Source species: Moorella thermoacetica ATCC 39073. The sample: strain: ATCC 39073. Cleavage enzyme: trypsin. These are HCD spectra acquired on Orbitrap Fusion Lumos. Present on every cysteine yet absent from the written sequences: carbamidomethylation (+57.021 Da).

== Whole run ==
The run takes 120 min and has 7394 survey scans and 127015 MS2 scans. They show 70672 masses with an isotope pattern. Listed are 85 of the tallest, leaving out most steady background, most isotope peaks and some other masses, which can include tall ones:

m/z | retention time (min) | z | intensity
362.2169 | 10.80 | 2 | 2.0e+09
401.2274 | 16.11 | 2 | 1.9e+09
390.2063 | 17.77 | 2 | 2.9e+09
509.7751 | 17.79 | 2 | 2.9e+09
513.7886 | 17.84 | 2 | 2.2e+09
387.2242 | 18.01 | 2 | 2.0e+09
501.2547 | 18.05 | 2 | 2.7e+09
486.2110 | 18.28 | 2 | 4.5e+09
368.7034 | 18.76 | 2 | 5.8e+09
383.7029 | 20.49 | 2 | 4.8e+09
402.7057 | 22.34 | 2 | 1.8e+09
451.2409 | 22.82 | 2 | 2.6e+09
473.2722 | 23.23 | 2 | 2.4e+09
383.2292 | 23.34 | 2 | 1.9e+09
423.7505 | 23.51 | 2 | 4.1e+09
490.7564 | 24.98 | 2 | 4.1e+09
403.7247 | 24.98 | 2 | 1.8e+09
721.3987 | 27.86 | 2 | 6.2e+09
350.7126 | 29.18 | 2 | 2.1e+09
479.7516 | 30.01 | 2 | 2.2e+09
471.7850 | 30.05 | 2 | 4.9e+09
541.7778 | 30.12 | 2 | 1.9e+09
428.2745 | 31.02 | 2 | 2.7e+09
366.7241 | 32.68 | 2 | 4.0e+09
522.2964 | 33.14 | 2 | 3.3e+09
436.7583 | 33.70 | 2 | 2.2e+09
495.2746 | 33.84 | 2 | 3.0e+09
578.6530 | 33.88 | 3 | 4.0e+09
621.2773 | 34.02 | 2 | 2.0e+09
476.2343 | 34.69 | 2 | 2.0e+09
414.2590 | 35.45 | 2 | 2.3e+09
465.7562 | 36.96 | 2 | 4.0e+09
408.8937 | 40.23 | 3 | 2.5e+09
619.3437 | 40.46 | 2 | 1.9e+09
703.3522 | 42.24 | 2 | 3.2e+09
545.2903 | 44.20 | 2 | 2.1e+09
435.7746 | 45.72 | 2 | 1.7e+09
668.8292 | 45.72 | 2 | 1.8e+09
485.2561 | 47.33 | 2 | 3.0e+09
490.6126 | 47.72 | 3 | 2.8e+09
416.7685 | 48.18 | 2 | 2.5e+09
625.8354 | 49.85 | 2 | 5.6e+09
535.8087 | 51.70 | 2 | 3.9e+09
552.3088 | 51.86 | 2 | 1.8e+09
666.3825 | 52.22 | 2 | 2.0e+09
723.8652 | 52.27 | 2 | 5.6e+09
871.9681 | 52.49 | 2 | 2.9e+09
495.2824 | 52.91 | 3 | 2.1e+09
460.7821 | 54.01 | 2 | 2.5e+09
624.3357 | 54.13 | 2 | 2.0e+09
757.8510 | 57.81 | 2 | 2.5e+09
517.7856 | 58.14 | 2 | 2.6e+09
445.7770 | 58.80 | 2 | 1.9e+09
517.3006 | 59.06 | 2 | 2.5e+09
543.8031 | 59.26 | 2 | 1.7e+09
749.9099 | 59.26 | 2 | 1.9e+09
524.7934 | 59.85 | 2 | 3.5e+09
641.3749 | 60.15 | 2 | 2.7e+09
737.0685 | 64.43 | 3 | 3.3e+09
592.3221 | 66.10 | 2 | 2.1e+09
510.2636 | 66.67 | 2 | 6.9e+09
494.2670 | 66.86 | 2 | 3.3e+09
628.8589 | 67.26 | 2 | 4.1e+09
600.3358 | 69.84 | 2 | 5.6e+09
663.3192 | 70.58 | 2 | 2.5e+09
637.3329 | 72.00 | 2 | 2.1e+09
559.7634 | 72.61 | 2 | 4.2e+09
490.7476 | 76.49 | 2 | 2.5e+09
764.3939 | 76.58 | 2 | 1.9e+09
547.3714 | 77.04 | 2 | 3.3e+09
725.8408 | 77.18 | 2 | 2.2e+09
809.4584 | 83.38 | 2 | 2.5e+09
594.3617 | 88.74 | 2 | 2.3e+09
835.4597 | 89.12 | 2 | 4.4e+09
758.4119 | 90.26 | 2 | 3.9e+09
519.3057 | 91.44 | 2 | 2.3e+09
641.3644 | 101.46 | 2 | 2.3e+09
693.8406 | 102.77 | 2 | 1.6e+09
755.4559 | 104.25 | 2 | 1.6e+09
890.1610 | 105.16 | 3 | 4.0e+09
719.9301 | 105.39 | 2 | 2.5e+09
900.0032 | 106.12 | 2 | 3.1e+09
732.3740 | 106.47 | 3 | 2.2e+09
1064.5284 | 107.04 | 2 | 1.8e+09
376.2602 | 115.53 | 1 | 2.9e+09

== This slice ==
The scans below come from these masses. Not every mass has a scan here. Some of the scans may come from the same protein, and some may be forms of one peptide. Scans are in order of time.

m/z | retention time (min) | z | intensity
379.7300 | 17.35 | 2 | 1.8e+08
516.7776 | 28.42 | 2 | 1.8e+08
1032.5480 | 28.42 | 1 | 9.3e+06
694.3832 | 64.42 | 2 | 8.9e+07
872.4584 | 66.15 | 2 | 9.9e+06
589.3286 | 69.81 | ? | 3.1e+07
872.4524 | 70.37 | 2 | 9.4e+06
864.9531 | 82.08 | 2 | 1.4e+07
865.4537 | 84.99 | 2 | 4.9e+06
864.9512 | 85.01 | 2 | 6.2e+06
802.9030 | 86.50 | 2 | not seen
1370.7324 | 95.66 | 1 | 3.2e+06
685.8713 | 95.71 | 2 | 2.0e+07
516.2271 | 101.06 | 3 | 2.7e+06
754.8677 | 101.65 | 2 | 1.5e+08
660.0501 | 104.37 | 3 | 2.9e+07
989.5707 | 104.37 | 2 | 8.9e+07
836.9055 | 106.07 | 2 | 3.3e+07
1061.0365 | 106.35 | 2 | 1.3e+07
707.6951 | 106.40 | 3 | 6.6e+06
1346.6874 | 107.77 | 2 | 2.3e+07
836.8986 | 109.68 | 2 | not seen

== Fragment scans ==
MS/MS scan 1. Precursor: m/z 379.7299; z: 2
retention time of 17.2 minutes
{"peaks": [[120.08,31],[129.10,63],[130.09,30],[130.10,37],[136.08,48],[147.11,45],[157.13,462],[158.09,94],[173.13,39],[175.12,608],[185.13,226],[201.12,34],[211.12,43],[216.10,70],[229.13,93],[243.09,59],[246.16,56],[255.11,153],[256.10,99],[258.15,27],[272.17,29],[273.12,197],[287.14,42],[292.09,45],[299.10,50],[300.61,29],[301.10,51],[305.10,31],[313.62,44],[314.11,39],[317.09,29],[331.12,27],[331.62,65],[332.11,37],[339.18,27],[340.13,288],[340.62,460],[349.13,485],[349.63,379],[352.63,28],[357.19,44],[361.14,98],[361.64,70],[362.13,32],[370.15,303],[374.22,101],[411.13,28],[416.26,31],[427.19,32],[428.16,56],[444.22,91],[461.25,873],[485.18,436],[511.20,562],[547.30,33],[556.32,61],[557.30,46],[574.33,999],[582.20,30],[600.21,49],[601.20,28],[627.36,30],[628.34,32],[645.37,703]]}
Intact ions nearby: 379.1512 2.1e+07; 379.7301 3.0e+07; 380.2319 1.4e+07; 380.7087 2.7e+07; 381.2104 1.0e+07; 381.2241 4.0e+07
Peak labels: y1+ +R (175.12), y2+ +A (246.16), y3+ +Q (374.22), y4+ +S (461.25), y5+ +L (574.33), y6+ +A (645.37), b2+ +LA (185.13), y1-NH3+ (158.09), y2-NH3+ (229.13), y3-NH3+ (357.19), y4-NH3+ (444.22), y5-H2O+ (556.32), y5-NH3+ (557.30), y6-H2O+ (627.36), y6-NH3+ (628.34), a2+ (157.13), LS-CO internal (173.13), LS internal (201.12), SQ internal (216.10), SQA internal (287.14)
Best candidate: LALSQAR
How sure: low, 50%
Alternatives: LAISQAR [low, 50%]
Protein: NAD(P)-dependent iron-only hydrogenase diaphorase component flavoprotein (Moth_1718, Q2RHR9)

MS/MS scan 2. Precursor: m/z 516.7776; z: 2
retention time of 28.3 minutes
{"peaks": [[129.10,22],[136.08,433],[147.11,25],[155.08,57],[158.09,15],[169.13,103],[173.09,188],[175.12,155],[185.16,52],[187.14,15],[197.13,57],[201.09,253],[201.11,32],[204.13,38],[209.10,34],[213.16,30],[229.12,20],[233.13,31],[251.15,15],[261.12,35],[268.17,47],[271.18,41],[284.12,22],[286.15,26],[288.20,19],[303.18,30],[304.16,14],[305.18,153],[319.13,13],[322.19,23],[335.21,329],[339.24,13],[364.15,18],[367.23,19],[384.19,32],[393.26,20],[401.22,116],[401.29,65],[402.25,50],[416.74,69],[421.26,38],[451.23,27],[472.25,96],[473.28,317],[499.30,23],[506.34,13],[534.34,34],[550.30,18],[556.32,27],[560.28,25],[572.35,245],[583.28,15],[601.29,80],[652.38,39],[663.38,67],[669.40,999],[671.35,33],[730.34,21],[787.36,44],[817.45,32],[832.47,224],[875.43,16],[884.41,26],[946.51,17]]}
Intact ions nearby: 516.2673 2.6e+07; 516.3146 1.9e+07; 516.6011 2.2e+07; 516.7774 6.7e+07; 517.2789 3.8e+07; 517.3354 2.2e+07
Peak labels: y1+ +R (175.12), y2+ +Q (303.18), y4+ +AV (473.28), y5+ +V (572.35), y6+ +P (669.40), y6++ (335.21), y7+ +Y (832.47), y7++ (416.74), b2+ +AE (201.09), b3+ +Y (364.15), y1-NH3+ (158.09), y2-NH3+ (286.15), y6-NH3+ (652.38), y8-H2O++ (472.25), a2+ (173.09), PV-CO internal (169.13), PV internal (197.13), YP-CO internal (233.13), YP internal (261.12), PVA internal (268.17), PVAV internal (367.23), Y immonium (136.08)
Best candidate: AEYPVAVQR
How sure: high, 99%
Protein: NAD(P)-dependent iron-only hydrogenase diaphorase component flavoprotein (Moth_1718, Q2RHR9)
Probable second peptide in the scan: GTGFDGVQPR, 2+, precursor 517.26. Ions: y4+ (499.30), y5+ (556.32), y6+ (671.35), y8+ (875.43)

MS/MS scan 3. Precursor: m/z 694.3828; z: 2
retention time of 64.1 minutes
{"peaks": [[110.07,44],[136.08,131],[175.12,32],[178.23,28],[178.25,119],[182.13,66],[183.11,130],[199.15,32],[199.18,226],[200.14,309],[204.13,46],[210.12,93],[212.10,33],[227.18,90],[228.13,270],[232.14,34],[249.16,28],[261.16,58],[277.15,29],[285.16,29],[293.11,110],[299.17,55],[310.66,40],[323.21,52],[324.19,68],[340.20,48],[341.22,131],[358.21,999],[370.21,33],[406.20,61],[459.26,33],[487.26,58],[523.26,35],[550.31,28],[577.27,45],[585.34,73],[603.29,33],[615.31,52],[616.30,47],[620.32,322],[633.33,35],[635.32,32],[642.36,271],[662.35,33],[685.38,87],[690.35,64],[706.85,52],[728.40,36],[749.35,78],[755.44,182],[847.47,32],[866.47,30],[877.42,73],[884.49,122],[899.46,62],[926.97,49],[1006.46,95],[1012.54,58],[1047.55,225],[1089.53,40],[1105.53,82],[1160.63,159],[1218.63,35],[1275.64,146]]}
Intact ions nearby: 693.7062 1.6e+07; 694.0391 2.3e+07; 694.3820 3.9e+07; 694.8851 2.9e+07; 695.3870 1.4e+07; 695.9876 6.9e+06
Peak labels: y2+ +GK (204.13), y3+ +G (261.16), y4+ +P (358.21), y7+ +GGI (585.34), y8+ +G (642.36), y9+ +I (755.44), y10+ +E (884.49), y11+ +Y (1047.55), y12+ +I (1160.63), b2+ +QV (228.13), b3+ +I (341.22), b5+ +YE (633.33), y4-H2O+ (340.20), y10-H2O+ (866.47), b2-H2O+ (210.12), b3-H2O+ (323.21), b3-NH3+ (324.19), b4-NH3+ (487.26), b5-H2O+ (615.31), b5-NH3+ (616.30), b6-H2O+ (728.40), b9-H2O+ (899.46), b10-H2O+ (1012.54), a2+ (200.14), prec-H2O++ (685.38), PGG internal (212.10), IY-CO internal (249.16), IY internal (277.15), IGGG internal (285.16), YE internal (293.11), IYE internal (406.20), Y immonium (136.08)
Best candidate: QVIYEIGGGIPGGK
How sure: high, 99%
Protein: NAD(P)-dependent iron-only hydrogenase diaphorase component flavoprotein (Moth_1718, Q2RHR9)
Probable second peptide in the scan: LLNALAAHGLVEQEPYQGR, 3+, precursor 693.71. Ions: y1+ (175.12), b2+ (227.18), y2+ (232.14), y4+ (523.26), y5+ (620.32), y6+ (749.35), y8+ (1006.46), y9+ (1105.53), y11+ (1275.64)

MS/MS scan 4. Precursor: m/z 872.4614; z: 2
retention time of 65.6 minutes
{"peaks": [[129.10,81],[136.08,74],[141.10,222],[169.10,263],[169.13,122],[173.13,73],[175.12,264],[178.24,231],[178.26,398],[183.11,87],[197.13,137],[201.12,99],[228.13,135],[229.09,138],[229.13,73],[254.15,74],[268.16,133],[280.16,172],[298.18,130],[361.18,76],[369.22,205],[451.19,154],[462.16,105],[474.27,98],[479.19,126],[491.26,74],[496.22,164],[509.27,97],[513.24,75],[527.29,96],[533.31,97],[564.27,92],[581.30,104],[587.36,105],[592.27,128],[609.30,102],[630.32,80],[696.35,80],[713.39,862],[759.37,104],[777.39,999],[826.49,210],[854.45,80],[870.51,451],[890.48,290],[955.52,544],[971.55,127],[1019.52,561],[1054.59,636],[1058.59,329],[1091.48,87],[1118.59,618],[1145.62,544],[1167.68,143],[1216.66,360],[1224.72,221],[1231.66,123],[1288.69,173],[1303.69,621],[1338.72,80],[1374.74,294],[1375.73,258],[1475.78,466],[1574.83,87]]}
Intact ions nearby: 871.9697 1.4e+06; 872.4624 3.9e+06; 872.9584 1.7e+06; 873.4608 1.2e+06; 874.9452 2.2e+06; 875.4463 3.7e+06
Peak labels: y1+ +R (175.12), y5+ (533.31), y7+ +PM[Oxidation] (777.39), y8+ +I (890.48), y9+ +E (1019.52), y10+ +V (1118.59), y11+ +L (1231.66), y12+ +G (1288.69), b2+ +IN (228.13), b5+ +NNG (513.24), b8+ +LVE (854.45), y7-CH4SO+ (713.39), y7-H2O+ (759.37), y9-CH4SO+ (955.52), y10-CH4SO+ (1054.59), y11-CH4SO+ (1167.68), b5-NH3+ (496.22), b6-NH3+ (609.30)
Best candidate: INNNGLVEIPM[Oxidation]GTSLR
How sure: high, 99%
Protein: NAD(P)-dependent iron-only hydrogenase diaphorase component flavoprotein (Moth_1718, Q2RHR9)

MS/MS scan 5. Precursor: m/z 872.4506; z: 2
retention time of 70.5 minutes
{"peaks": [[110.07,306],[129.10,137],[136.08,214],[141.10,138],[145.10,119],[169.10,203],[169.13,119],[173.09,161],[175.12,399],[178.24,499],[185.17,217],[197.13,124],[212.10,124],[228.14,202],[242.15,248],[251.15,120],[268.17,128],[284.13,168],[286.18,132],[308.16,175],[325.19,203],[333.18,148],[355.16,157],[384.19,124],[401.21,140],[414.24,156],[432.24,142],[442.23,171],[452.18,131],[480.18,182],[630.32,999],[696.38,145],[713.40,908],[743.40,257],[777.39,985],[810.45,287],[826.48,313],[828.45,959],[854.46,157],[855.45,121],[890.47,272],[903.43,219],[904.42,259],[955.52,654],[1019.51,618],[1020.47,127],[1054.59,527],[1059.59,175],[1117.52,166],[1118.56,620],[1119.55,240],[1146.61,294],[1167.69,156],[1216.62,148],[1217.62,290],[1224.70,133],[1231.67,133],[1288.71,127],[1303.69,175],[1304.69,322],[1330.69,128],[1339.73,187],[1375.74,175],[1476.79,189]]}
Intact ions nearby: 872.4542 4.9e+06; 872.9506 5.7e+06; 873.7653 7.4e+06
The same precursor as scan 4, but 5 min later. The peaks in common include scan 4's b2+, y1+, y7+, y8+, y9+ and y11+.
Peak labels: y1+ +R (175.12), y7+ (777.39), y8+ +I (890.47), y9+ +E (1019.51), y11+ +LV (1231.67), b2+ +IN (228.14), y7-CH4SO+ (713.40), y8-CH4SO+ (826.48), y9-CH4SO+ (955.52), y10-CH4SO+ (1054.59)
Best candidate: INNNGLVEIPM[Oxidation]GTSLR
How sure: fairly high, 90%
Protein: NAD(P)-dependent iron-only hydrogenase diaphorase component flavoprotein (Moth_1718, Q2RHR9)

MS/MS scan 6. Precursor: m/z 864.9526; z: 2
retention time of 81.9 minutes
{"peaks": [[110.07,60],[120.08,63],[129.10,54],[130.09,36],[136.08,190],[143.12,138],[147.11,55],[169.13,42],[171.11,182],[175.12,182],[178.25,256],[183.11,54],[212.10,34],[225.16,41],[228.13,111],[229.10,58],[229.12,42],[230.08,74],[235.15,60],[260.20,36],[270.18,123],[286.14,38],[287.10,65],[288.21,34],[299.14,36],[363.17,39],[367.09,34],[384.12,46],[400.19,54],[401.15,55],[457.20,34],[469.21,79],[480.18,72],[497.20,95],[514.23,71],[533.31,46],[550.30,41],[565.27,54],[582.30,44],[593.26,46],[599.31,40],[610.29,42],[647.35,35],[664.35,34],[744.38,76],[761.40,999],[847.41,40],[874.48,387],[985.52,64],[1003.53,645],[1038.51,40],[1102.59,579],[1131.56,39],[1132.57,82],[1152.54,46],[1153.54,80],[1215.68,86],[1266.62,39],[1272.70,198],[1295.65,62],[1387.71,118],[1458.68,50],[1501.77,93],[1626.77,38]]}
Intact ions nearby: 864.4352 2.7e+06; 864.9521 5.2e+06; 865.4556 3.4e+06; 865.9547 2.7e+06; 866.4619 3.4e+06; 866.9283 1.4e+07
Compared with scan 4, the neutral mass is about 15.02 Da lighter. The peaks in common include scan 4's b2+, y1+ and y5+.
Peak labels: y1+ +R (175.12), y2+ +L (288.21), y5+ +GTS (533.31), y6+ +M (664.35), y7+ +P (761.40), y8+ +I (874.48), y9+ +E (1003.53), y10+ +V (1102.59), y11+ +L (1215.68), y12+ +G (1272.70), y13+ +N[Deamidated] (1387.71), y14+ +N (1501.77), b2+ +IN (228.13), b4+ +NN[Deamidated] (457.20), y7-NH3+ (744.38), y9-H2O+ (985.52), b5-NH3+ (497.20), b6-NH3+ (610.29), GL-CO internal (143.12), GL internal (171.11), NN internal (229.10), VE internal (229.12), NN[Deamidated] internal (230.08), GLV internal (270.18), NN[Deamidated]G internal (287.10), NN[Deamidated]GL internal (400.19)
Best candidate: INNN[Deamidated]GLVEIPMGTSLR
How sure: fairly high, 90%
Alternatives: INN[Deamidated]NGLVEIPMGTSLR [very low, 5%]
Protein: NAD(P)-dependent iron-only hydrogenase diaphorase component flavoprotein (Moth_1718, Q2RHR9)

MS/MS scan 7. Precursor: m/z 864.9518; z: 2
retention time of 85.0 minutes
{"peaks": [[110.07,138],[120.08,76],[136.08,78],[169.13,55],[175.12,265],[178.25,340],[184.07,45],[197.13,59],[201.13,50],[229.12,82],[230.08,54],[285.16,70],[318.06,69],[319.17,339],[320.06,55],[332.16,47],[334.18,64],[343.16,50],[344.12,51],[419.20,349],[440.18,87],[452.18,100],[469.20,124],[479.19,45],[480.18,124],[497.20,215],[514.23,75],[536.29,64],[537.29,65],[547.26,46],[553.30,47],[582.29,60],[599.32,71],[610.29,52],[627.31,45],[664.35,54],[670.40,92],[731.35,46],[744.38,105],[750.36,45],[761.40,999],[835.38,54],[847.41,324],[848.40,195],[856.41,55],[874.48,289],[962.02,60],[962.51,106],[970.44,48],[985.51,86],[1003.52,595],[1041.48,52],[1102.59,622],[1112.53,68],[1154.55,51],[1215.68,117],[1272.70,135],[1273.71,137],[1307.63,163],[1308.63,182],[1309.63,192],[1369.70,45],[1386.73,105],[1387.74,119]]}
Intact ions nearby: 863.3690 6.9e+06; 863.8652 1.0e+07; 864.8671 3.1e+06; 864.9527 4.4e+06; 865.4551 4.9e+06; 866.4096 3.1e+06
Same precursor as scan 6, but 3 min later. A modification may sit on another residue here, which would move the fragments between the two sites. The peaks in common include scan 6's y1+, y6+, y7+, y8+, y9+, y10+, y11+ and y12+.
Peak labels: y1+ +R (175.12), y6+ (664.35), y7+ +P (761.40), y8+ +I (874.48), y9+ +E (1003.52), y10+ +V (1102.59), y11+ +L (1215.68), y12+ +G (1272.70), y13+ +N (1386.73), b2+ +IN[Deamidated] (229.12), b3+ +N (343.16), b5+ +NG (514.23), b6+ +L (627.31), y9-H2O+ (985.51), b4-NH3+ (440.18), b5-NH3+ (497.20), a2+ (201.13), N[Deamidated]N internal (230.08), N[Deamidated]NN internal (344.12), y12+ isotope (1273.71), y13+ isotope (1387.74)
Best candidate: IN[Deamidated]NNGLVEIPMGTSLR
How sure: fairly high, 95%
Protein: NAD(P)-dependent iron-only hydrogenase diaphorase component flavoprotein (Moth_1718, Q2RHR9)

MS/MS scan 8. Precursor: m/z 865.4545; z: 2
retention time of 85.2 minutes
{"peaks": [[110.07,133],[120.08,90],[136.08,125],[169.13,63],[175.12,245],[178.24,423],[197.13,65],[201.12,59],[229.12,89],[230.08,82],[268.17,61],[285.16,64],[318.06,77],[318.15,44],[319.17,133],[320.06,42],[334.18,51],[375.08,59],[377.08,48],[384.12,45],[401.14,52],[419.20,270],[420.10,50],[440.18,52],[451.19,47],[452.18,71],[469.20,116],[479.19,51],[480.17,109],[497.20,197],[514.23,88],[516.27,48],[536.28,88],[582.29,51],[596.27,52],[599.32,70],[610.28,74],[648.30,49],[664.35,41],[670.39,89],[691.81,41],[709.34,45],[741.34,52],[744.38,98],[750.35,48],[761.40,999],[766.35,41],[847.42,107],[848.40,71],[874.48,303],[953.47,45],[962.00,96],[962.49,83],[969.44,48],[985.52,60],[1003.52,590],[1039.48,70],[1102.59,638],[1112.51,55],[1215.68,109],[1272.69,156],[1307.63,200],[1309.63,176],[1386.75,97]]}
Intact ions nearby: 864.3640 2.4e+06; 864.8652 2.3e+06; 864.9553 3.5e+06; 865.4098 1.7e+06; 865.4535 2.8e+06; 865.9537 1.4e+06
Peak labels: y1+ +R (175.12), y6+ (664.35), y7+ +P (761.40), y8+ +I (874.48), y9+ +E (1003.52), y10+ +V (1102.59), y11+ +L (1215.68), y12+ +G (1272.69), y13+ +N (1386.75), b2+ +IN[Deamidated] (229.12), b5+ +NNG (514.23), y7-NH3+ (744.38), y9-H2O+ (985.52), b4-NH3+ (440.18), b5-NH3+ (497.20), b6-NH3+ (610.28), a2+ (201.12), N[Deamidated]N internal (230.08), NGL internal (285.16), N[Deamidated]NNG internal (401.14)
Best candidate: IN[Deamidated]NNGLVEIPMGTSLR via the M+1 peak
How sure: fairly high, 90%
Protein: NAD(P)-dependent iron-only hydrogenase diaphorase component flavoprotein (Moth_1718, Q2RHR9)

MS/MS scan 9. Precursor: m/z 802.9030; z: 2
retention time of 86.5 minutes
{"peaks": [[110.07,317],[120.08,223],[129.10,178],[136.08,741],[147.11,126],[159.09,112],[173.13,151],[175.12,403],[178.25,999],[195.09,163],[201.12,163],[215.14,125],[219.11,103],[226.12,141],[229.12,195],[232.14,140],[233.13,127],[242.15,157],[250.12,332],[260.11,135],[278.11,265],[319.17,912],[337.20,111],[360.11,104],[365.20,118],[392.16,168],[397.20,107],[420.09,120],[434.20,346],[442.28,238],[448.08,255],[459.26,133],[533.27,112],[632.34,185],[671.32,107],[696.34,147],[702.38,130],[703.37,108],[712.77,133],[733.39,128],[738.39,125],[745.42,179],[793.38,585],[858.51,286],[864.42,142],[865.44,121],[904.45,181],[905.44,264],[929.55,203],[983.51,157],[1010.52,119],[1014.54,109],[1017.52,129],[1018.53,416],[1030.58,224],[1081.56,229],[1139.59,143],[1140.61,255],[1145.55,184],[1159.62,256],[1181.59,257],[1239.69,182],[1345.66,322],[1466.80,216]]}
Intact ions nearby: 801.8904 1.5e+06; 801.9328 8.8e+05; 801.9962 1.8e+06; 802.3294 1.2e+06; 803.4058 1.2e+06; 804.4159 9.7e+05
Peak labels: y1+ +R (175.12), y2+ +G (232.14), y6+ (632.34), y7+ +L (745.42), y8+ +L (858.51), y9+ +A (929.55), y10+ +T (1030.58), y11+ +E (1159.62), b2+ +VC (260.11)
Best candidate: VCGEETALLASIEGR
How sure: fairly high, 90%
Protein: NAD(P)-dependent iron-only hydrogenase diaphorase component flavoprotein (Moth_1718, Q2RHR9)

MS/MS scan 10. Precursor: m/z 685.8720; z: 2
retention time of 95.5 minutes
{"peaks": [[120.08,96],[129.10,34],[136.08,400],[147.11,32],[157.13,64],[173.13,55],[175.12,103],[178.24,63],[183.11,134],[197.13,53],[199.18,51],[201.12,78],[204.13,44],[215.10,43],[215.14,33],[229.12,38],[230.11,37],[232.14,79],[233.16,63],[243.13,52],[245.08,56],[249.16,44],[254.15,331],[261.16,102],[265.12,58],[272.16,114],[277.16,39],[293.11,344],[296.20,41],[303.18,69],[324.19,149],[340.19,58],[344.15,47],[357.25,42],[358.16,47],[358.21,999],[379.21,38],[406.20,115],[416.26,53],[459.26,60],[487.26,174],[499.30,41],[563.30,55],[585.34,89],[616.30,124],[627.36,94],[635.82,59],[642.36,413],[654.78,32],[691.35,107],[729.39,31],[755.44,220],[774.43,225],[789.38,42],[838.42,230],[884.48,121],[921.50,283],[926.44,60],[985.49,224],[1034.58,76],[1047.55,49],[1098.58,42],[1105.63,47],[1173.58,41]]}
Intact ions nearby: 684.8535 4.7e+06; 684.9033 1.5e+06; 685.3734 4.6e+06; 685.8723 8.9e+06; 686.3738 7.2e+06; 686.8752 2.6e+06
Compared with scan 3, the neutral mass is about 17.02 Da lighter. The peaks in common include scan 3's y2+, y3+, y4+, y7+, y8+, y9+, y10+ and y11+. Shifted by that mass: that scan's b3+ to 324.19, b5+ to 616.30.
Peak labels: y1+ +K (147.11), y2+ +G (204.13), y3+ +G (261.16), y4+ +P (358.21), y7+ +GGI (585.34), y8+ +G (642.36), y9+ +I (755.44), y10+ +E (884.48), y11+ +Y (1047.55), b3+ +[Gln->pyro-Glu]-QVI (324.19), b4+ +Y (487.26), b5+ +E (616.30), b6+ +I (729.39), y1-H2O+ (129.10), a2+ (183.11), a3+ (296.20), EI-CO internal (215.14), EI internal (243.13), IY-CO internal (249.16), YE-CO internal (265.12), IY internal (277.16), YE internal (293.11), IYE internal (406.20), Y immonium (136.08)
Best candidate: [Gln->pyro-Glu]-QVIYEIGGGIPGGK
How sure: high, 99%
Protein: NAD(P)-dependent iron-only hydrogenase diaphorase component flavoprotein (Moth_1718, Q2RHR9)

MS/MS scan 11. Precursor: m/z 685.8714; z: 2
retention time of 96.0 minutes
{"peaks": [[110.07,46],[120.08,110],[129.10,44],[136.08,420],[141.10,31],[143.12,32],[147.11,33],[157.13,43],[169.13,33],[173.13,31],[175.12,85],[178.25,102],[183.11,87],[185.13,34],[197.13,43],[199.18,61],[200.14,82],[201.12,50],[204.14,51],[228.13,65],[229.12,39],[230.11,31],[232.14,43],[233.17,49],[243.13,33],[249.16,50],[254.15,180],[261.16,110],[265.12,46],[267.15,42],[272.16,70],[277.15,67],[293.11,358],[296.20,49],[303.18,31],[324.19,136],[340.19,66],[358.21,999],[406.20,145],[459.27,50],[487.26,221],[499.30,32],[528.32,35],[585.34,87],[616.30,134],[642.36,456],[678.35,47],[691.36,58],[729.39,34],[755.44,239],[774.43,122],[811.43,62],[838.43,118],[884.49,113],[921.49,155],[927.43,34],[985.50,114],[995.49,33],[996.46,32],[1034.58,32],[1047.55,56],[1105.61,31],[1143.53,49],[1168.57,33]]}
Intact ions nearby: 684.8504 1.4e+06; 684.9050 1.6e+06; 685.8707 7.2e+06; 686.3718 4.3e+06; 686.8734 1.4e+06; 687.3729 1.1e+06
Same precursor as scan 10. Recurring here: scan 10's y2+, y3+, y4+, y7+, y8+, y9+, y10+ and y11+.
Peak labels: y1+ +K (147.11), y2+ +G (204.14), y3+ +G (261.16), y4+ +P (358.21), y6+ +GI (528.32), y7+ +G (585.34), y8+ +G (642.36), y9+ +I (755.44), y10+ +E (884.49), y11+ +Y (1047.55), b3+ +[Gln->pyro-Glu]-QVI (324.19), b4+ +Y (487.26), b5+ +E (616.30), b6+ +I (729.39), y1-H2O+ (129.10), a2+ (183.11), a3+ (296.20), IGG internal (228.13), EI internal (243.13), IY-CO internal (249.16), YE-CO internal (265.12), IY internal (277.15), YE internal (293.11), IYE internal (406.20), Y immonium (136.08)
Best candidate: [Gln->pyro-Glu]-QVIYEIGGGIPGGK
How sure: high, 99%
Protein: NAD(P)-dependent iron-only hydrogenase diaphorase component flavoprotein (Moth_1718, Q2RHR9)

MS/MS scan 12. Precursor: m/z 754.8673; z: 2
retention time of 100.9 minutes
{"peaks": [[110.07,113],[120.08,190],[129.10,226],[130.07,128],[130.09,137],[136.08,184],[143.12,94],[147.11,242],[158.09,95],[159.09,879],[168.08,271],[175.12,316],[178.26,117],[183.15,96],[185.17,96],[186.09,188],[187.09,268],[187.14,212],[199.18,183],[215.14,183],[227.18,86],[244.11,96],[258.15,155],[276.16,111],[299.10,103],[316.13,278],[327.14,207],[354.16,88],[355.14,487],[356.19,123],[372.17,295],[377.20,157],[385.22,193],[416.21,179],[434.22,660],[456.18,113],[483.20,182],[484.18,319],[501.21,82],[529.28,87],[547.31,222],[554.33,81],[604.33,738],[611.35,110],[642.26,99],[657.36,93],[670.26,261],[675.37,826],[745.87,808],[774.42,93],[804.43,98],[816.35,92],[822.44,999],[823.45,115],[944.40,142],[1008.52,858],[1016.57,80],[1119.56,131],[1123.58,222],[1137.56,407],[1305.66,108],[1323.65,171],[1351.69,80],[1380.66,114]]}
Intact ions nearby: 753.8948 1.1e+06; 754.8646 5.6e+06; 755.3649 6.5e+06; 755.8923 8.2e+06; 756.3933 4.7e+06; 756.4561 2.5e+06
Peak labels: y1+ +K (147.11), y3+ +TE (377.20), y4+ +G (434.22), y5+ +I (547.31), y6+ +G (604.33), y7+ +A (675.37), y8+ +F (822.44), y9+ +W (1008.52), y10+ +E (1137.56), y11+ +W (1323.65), y12+ +G (1380.66), b2+ +QG (186.09), b3+ +W (372.17), b4+ +E (501.21), y1-H2O+ (129.10), y1-NH3+ (130.09), y2-H2O+ (258.15), y4-H2O+ (416.21), y7-H2O+ (657.36), y8-H2O+ (804.43), y10-H2O+ (1119.56), b2-H2O+ (168.08), b3-H2O+ (354.16), b3-NH3+ (355.14), b4-H2O+ (483.20), b4-NH3+ (484.18), b5-NH3+ (670.26), b6-H2O+ (816.35), b8-H2O+ (944.40), a2+ (158.09), GW internal (244.11), WE internal (316.13), F immonium (120.08), W immonium (159.09)
Best candidate: QGWEWFAGIGTEK
How sure: fairly high, 90%
Protein: NAD(P)-dependent iron-only hydrogenase diaphorase component flavoprotein (Moth_1718, Q2RHR9)

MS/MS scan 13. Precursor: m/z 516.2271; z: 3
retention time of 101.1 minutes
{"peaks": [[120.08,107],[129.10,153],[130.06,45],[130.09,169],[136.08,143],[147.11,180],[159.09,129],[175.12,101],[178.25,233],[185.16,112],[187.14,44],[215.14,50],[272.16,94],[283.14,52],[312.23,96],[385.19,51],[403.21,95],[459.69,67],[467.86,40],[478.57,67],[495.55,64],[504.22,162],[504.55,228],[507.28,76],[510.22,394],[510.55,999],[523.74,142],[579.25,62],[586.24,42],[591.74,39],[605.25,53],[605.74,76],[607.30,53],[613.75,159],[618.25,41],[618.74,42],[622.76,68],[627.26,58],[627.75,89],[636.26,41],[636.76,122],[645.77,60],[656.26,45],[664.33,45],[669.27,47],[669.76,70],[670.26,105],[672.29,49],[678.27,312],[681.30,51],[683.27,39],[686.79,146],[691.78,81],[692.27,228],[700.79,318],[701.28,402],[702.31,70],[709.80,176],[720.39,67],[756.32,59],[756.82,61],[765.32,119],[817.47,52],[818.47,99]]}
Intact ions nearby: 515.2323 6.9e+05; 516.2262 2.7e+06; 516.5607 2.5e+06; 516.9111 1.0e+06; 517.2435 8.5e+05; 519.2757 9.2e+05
Peak labels: -
Best candidate: unassigned

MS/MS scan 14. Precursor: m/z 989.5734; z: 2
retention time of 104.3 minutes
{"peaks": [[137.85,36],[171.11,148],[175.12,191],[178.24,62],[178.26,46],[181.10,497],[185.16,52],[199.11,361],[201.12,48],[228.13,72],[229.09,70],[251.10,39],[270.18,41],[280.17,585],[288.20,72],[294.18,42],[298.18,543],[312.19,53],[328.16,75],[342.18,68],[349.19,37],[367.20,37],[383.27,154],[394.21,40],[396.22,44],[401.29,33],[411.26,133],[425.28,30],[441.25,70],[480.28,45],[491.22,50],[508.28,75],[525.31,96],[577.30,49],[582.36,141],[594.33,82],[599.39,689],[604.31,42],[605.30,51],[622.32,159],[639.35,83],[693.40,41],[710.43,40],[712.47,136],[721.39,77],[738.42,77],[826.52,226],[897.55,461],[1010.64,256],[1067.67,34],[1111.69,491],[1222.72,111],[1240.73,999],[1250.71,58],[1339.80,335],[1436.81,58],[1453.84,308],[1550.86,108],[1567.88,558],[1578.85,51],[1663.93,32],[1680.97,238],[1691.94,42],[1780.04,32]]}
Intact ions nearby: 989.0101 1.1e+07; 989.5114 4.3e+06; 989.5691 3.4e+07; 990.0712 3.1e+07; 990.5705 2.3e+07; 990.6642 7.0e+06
Peak labels: y1+ +R (175.12), y2+ +I (288.20), y3+ +I (401.29), y5+ +PT (599.39), y6+ +I (712.47), y7+ +N (826.52), y8+ +A (897.55), y9+ +L (1010.64), y10+ +T (1111.69), y11+ +E (1240.73), y12+ +V (1339.80), y13+ +N (1453.84), y14+ +N (1567.88), y15+ +I (1680.97), y16+ +V (1780.04), b2+ +PT (199.11), b3+ +V (298.18), b4+ +I (411.26), b5+ +N (525.31), b6+ +N (639.35), b7+ +V (738.42), y5-NH3+ (582.36), y11-H2O+ (1222.72), y13-NH3+ (1436.81), y14-NH3+ (1550.86), y15-NH3+ (1663.93), b2-H2O+ (181.10), b3-H2O+ (280.17), b5-NH3+ (508.28), b6-NH3+ (622.32), b7-NH3+ (721.39), a2+ (171.11), a3+ (270.18), a4+ (383.27), a7+ (710.43), TV internal (201.12), IN internal (228.13), NN internal (229.09), IPT-H2O internal (294.18), IPT internal (312.19), NNV internal (328.16), INN internal (342.18), ANIP internal (396.22), VINN internal (441.25)
Best candidate: PTVINNVETLANIPTIIR
How sure: high, 99%
Protein: NAD(P)-dependent iron-only hydrogenase diaphorase component flavoprotein (Moth_1718, Q2RHR9)

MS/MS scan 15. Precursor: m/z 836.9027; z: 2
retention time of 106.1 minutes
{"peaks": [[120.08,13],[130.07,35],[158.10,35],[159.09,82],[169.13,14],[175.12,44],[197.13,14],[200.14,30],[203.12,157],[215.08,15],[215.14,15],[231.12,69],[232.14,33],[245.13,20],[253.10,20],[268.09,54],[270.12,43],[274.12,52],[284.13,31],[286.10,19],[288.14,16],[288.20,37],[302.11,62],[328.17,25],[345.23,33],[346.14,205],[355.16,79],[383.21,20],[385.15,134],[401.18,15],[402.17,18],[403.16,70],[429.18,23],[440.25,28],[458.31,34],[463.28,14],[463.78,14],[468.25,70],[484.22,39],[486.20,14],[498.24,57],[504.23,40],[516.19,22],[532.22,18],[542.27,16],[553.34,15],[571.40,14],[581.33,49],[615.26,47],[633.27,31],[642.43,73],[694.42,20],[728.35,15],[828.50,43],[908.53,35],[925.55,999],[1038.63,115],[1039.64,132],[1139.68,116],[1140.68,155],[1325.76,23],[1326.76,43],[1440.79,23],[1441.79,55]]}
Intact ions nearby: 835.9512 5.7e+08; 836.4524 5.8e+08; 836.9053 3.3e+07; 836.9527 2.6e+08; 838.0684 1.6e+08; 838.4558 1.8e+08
Peak labels: y1+ +R (175.12), y2+ +I (288.20), a2+ (200.14), F immonium (120.08)
Best candidate: NLFNSGFDFDIDIR
How sure: low, 40%
Alternatives: NLFNSGFDFDLDIR [very low, 20%]
Protein: NAD(P)-dependent iron-only hydrogenase diaphorase component flavoprotein (Moth_1718, Q2RHR9), if the peptide is right
Probable second peptide in the scan: MVDWTIPGEAIILGR, 2+, precursor 835.95. Ions: b2+ (231.12), y2+ (232.14), y3+ (345.23), b3+ (346.14), y4+ (458.31), b4+ (532.22), y5+ (571.40), b5+ (633.27), y6+ (642.43), y8+ (828.50), y9+ (925.55), y10+ (1038.63), y11+ (1139.68), y12+ (1325.76)

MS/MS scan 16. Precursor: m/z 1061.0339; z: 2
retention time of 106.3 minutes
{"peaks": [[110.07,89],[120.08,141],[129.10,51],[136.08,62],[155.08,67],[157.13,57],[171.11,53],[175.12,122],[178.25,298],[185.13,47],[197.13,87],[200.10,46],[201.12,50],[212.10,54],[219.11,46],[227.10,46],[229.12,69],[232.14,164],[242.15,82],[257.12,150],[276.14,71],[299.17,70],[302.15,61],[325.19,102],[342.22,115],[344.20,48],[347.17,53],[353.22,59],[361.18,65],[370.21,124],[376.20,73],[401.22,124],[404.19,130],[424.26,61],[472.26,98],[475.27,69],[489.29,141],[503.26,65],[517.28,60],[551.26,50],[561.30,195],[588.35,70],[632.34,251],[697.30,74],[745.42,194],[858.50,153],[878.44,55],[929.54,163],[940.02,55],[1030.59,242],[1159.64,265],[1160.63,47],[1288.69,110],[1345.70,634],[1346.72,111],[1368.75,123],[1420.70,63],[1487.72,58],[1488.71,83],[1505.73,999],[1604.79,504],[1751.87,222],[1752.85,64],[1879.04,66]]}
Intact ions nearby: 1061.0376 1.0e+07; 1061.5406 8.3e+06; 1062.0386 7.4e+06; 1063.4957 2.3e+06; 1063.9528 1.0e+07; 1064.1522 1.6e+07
Relative to scan 9, the neutral mass is about 516.26 Da heavier. Recurring here: scan 9's y1+, y2+, y6+, y7+, y8+, y9+, y10+ and y11+.
Peak labels: y1+ +R (175.12), y2+ +G (232.14), y3+ +E (361.18), y5+ +SI (561.30), y6+ +A (632.34), y7+ +L (745.42), y8+ +L (858.50), y9+ +A (929.54), y10+ +T (1030.59), y11+ +E (1159.64), y12+ +E (1288.69), y13+ +G (1345.70), y14+ +C (1505.73), y15+ +V (1604.79), y16+ +F (1751.87), b2+ +LG (171.11), b3+ +A (242.15), b4+ +G (299.17), b5+ +A (370.21), b6+ +F (517.28), y14-H2O+ (1487.72), y14-NH3+ (1488.71), a5+ (342.22), a6+ (489.29), AL-CO internal (157.13), AL internal (185.13), AGA internal (200.10), SI internal (201.12), AF internal (219.11), GAGA internal (257.12), GAF internal (276.14), AGAF internal (347.17), F immonium (120.08)
Best candidate: LGAGAFVCGEETALLASIEGR
How sure: high, 99%
Protein: NAD(P)-dependent iron-only hydrogenase diaphorase component flavoprotein (Moth_1718, Q2RHR9)

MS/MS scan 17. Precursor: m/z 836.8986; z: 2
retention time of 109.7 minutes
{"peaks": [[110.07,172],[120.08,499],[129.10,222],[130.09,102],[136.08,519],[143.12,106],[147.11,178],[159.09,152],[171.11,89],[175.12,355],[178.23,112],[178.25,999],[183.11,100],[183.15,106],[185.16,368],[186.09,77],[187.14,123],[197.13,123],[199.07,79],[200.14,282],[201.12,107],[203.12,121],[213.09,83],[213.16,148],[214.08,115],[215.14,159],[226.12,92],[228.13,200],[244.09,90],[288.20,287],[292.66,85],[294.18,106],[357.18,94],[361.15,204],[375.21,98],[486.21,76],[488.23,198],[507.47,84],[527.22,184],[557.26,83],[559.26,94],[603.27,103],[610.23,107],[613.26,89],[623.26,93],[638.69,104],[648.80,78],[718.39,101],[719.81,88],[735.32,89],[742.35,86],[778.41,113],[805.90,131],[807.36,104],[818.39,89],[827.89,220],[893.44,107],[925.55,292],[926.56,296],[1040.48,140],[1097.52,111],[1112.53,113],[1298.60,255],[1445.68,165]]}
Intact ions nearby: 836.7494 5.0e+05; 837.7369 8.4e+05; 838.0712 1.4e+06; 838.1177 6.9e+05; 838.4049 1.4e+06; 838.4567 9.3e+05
Peak labels: y1+ +R (175.12), y2+ +I (288.20), y6+ (778.41), y7+ +D (893.44), y9+ +GF (1097.52), y11+ +NS (1298.60), y12+ +F (1445.68), b2+ +NL (228.13), b3+ +F (375.21), a2+ (200.14), prec-H2O++ (827.89), F immonium (120.08)
Best candidate: NLFNSGFDFDIDIR
How sure: low, 60%
Alternatives: NLFNSGFDFDLDIR [very low, 30%]
Protein: NAD(P)-dependent iron-only hydrogenase diaphorase component flavoprotein (Moth_1718, Q2RHR9)

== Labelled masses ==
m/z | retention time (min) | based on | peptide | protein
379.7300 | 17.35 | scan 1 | LALSQAR (I or L uncertain) | NAD(P)-dependent iron-only hydrogenase diaphorase component flavoprotein (Q2RHR9)
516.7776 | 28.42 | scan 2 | AEYPVAVQR | NAD(P)-dependent iron-only hydrogenase diaphorase component flavoprotein (Q2RHR9)
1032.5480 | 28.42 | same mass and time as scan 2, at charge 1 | AEYPVAVQR | NAD(P)-dependent iron-only hydrogenase diaphorase component flavoprotein (Q2RHR9)
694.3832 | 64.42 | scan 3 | QVIYEIGGGIPGGK | NAD(P)-dependent iron-only hydrogenase diaphorase component flavoprotein (Q2RHR9)
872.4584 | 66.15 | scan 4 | INNNGLVEIPM[Oxidation]GTSLR | NAD(P)-dependent iron-only hydrogenase diaphorase component flavoprotein (Q2RHR9)
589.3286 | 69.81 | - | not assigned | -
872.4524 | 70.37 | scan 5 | INNNGLVEIPM[Oxidation]GTSLR | NAD(P)-dependent iron-only hydrogenase diaphorase component flavoprotein (Q2RHR9)
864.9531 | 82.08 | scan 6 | INNN[Deamidated]GLVEIPMGTSLR (site uncertain) | NAD(P)-dependent iron-only hydrogenase diaphorase component flavoprotein (Q2RHR9)
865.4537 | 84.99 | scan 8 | IN[Deamidated]NNGLVEIPMGTSLR via the M+1 peak | NAD(P)-dependent iron-only hydrogenase diaphorase component flavoprotein (Q2RHR9)
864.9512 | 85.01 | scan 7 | IN[Deamidated]NNGLVEIPMGTSLR | NAD(P)-dependent iron-only hydrogenase diaphorase component flavoprotein (Q2RHR9)
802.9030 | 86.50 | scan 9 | VCGEETALLASIEGR | NAD(P)-dependent iron-only hydrogenase diaphorase component flavoprotein (Q2RHR9)
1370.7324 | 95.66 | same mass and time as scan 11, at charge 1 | [Gln->pyro-Glu]-QVIYEIGGGIPGGK | NAD(P)-dependent iron-only hydrogenase diaphorase component flavoprotein (Q2RHR9)
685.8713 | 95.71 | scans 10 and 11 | [Gln->pyro-Glu]-QVIYEIGGGIPGGK | NAD(P)-dependent iron-only hydrogenase diaphorase component flavoprotein (Q2RHR9)
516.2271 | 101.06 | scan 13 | not assigned | -
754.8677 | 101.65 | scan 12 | QGWEWFAGIGTEK | NAD(P)-dependent iron-only hydrogenase diaphorase component flavoprotein (Q2RHR9)
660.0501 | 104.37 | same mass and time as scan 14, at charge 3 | PTVINNVETLANIPTIIR | NAD(P)-dependent iron-only hydrogenase diaphorase component flavoprotein (Q2RHR9)
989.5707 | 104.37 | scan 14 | PTVINNVETLANIPTIIR | NAD(P)-dependent iron-only hydrogenase diaphorase component flavoprotein (Q2RHR9)
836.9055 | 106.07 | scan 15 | NLFNSGFDFDIDIR (only a guess) | NAD(P)-dependent iron-only hydrogenase diaphorase component flavoprotein (Q2RHR9), if the peptide is right
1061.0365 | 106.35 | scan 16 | LGAGAFVCGEETALLASIEGR | NAD(P)-dependent iron-only hydrogenase diaphorase component flavoprotein (Q2RHR9)
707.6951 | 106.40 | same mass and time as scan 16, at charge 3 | LGAGAFVCGEETALLASIEGR | NAD(P)-dependent iron-only hydrogenase diaphorase component flavoprotein (Q2RHR9)
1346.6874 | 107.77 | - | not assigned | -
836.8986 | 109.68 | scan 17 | NLFNSGFDFDIDIR (I or L uncertain) | NAD(P)-dependent iron-only hydrogenase diaphorase component flavoprotein (Q2RHR9)

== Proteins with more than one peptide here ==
- Scans 1, 2, 3, 4, 5, 6, 7, 8, 9, 10, 11, 12, 14, 16 and 17: 9 peptides of NAD(P)-dependent iron-only hydrogenase diaphorase component flavoprotein (Moth_1718, Q2RHR9). These scans cover residues 260-268, 271-277, 285-319, 339-369 and 382-411 of its 619 residues. Scan 15 may belong here too.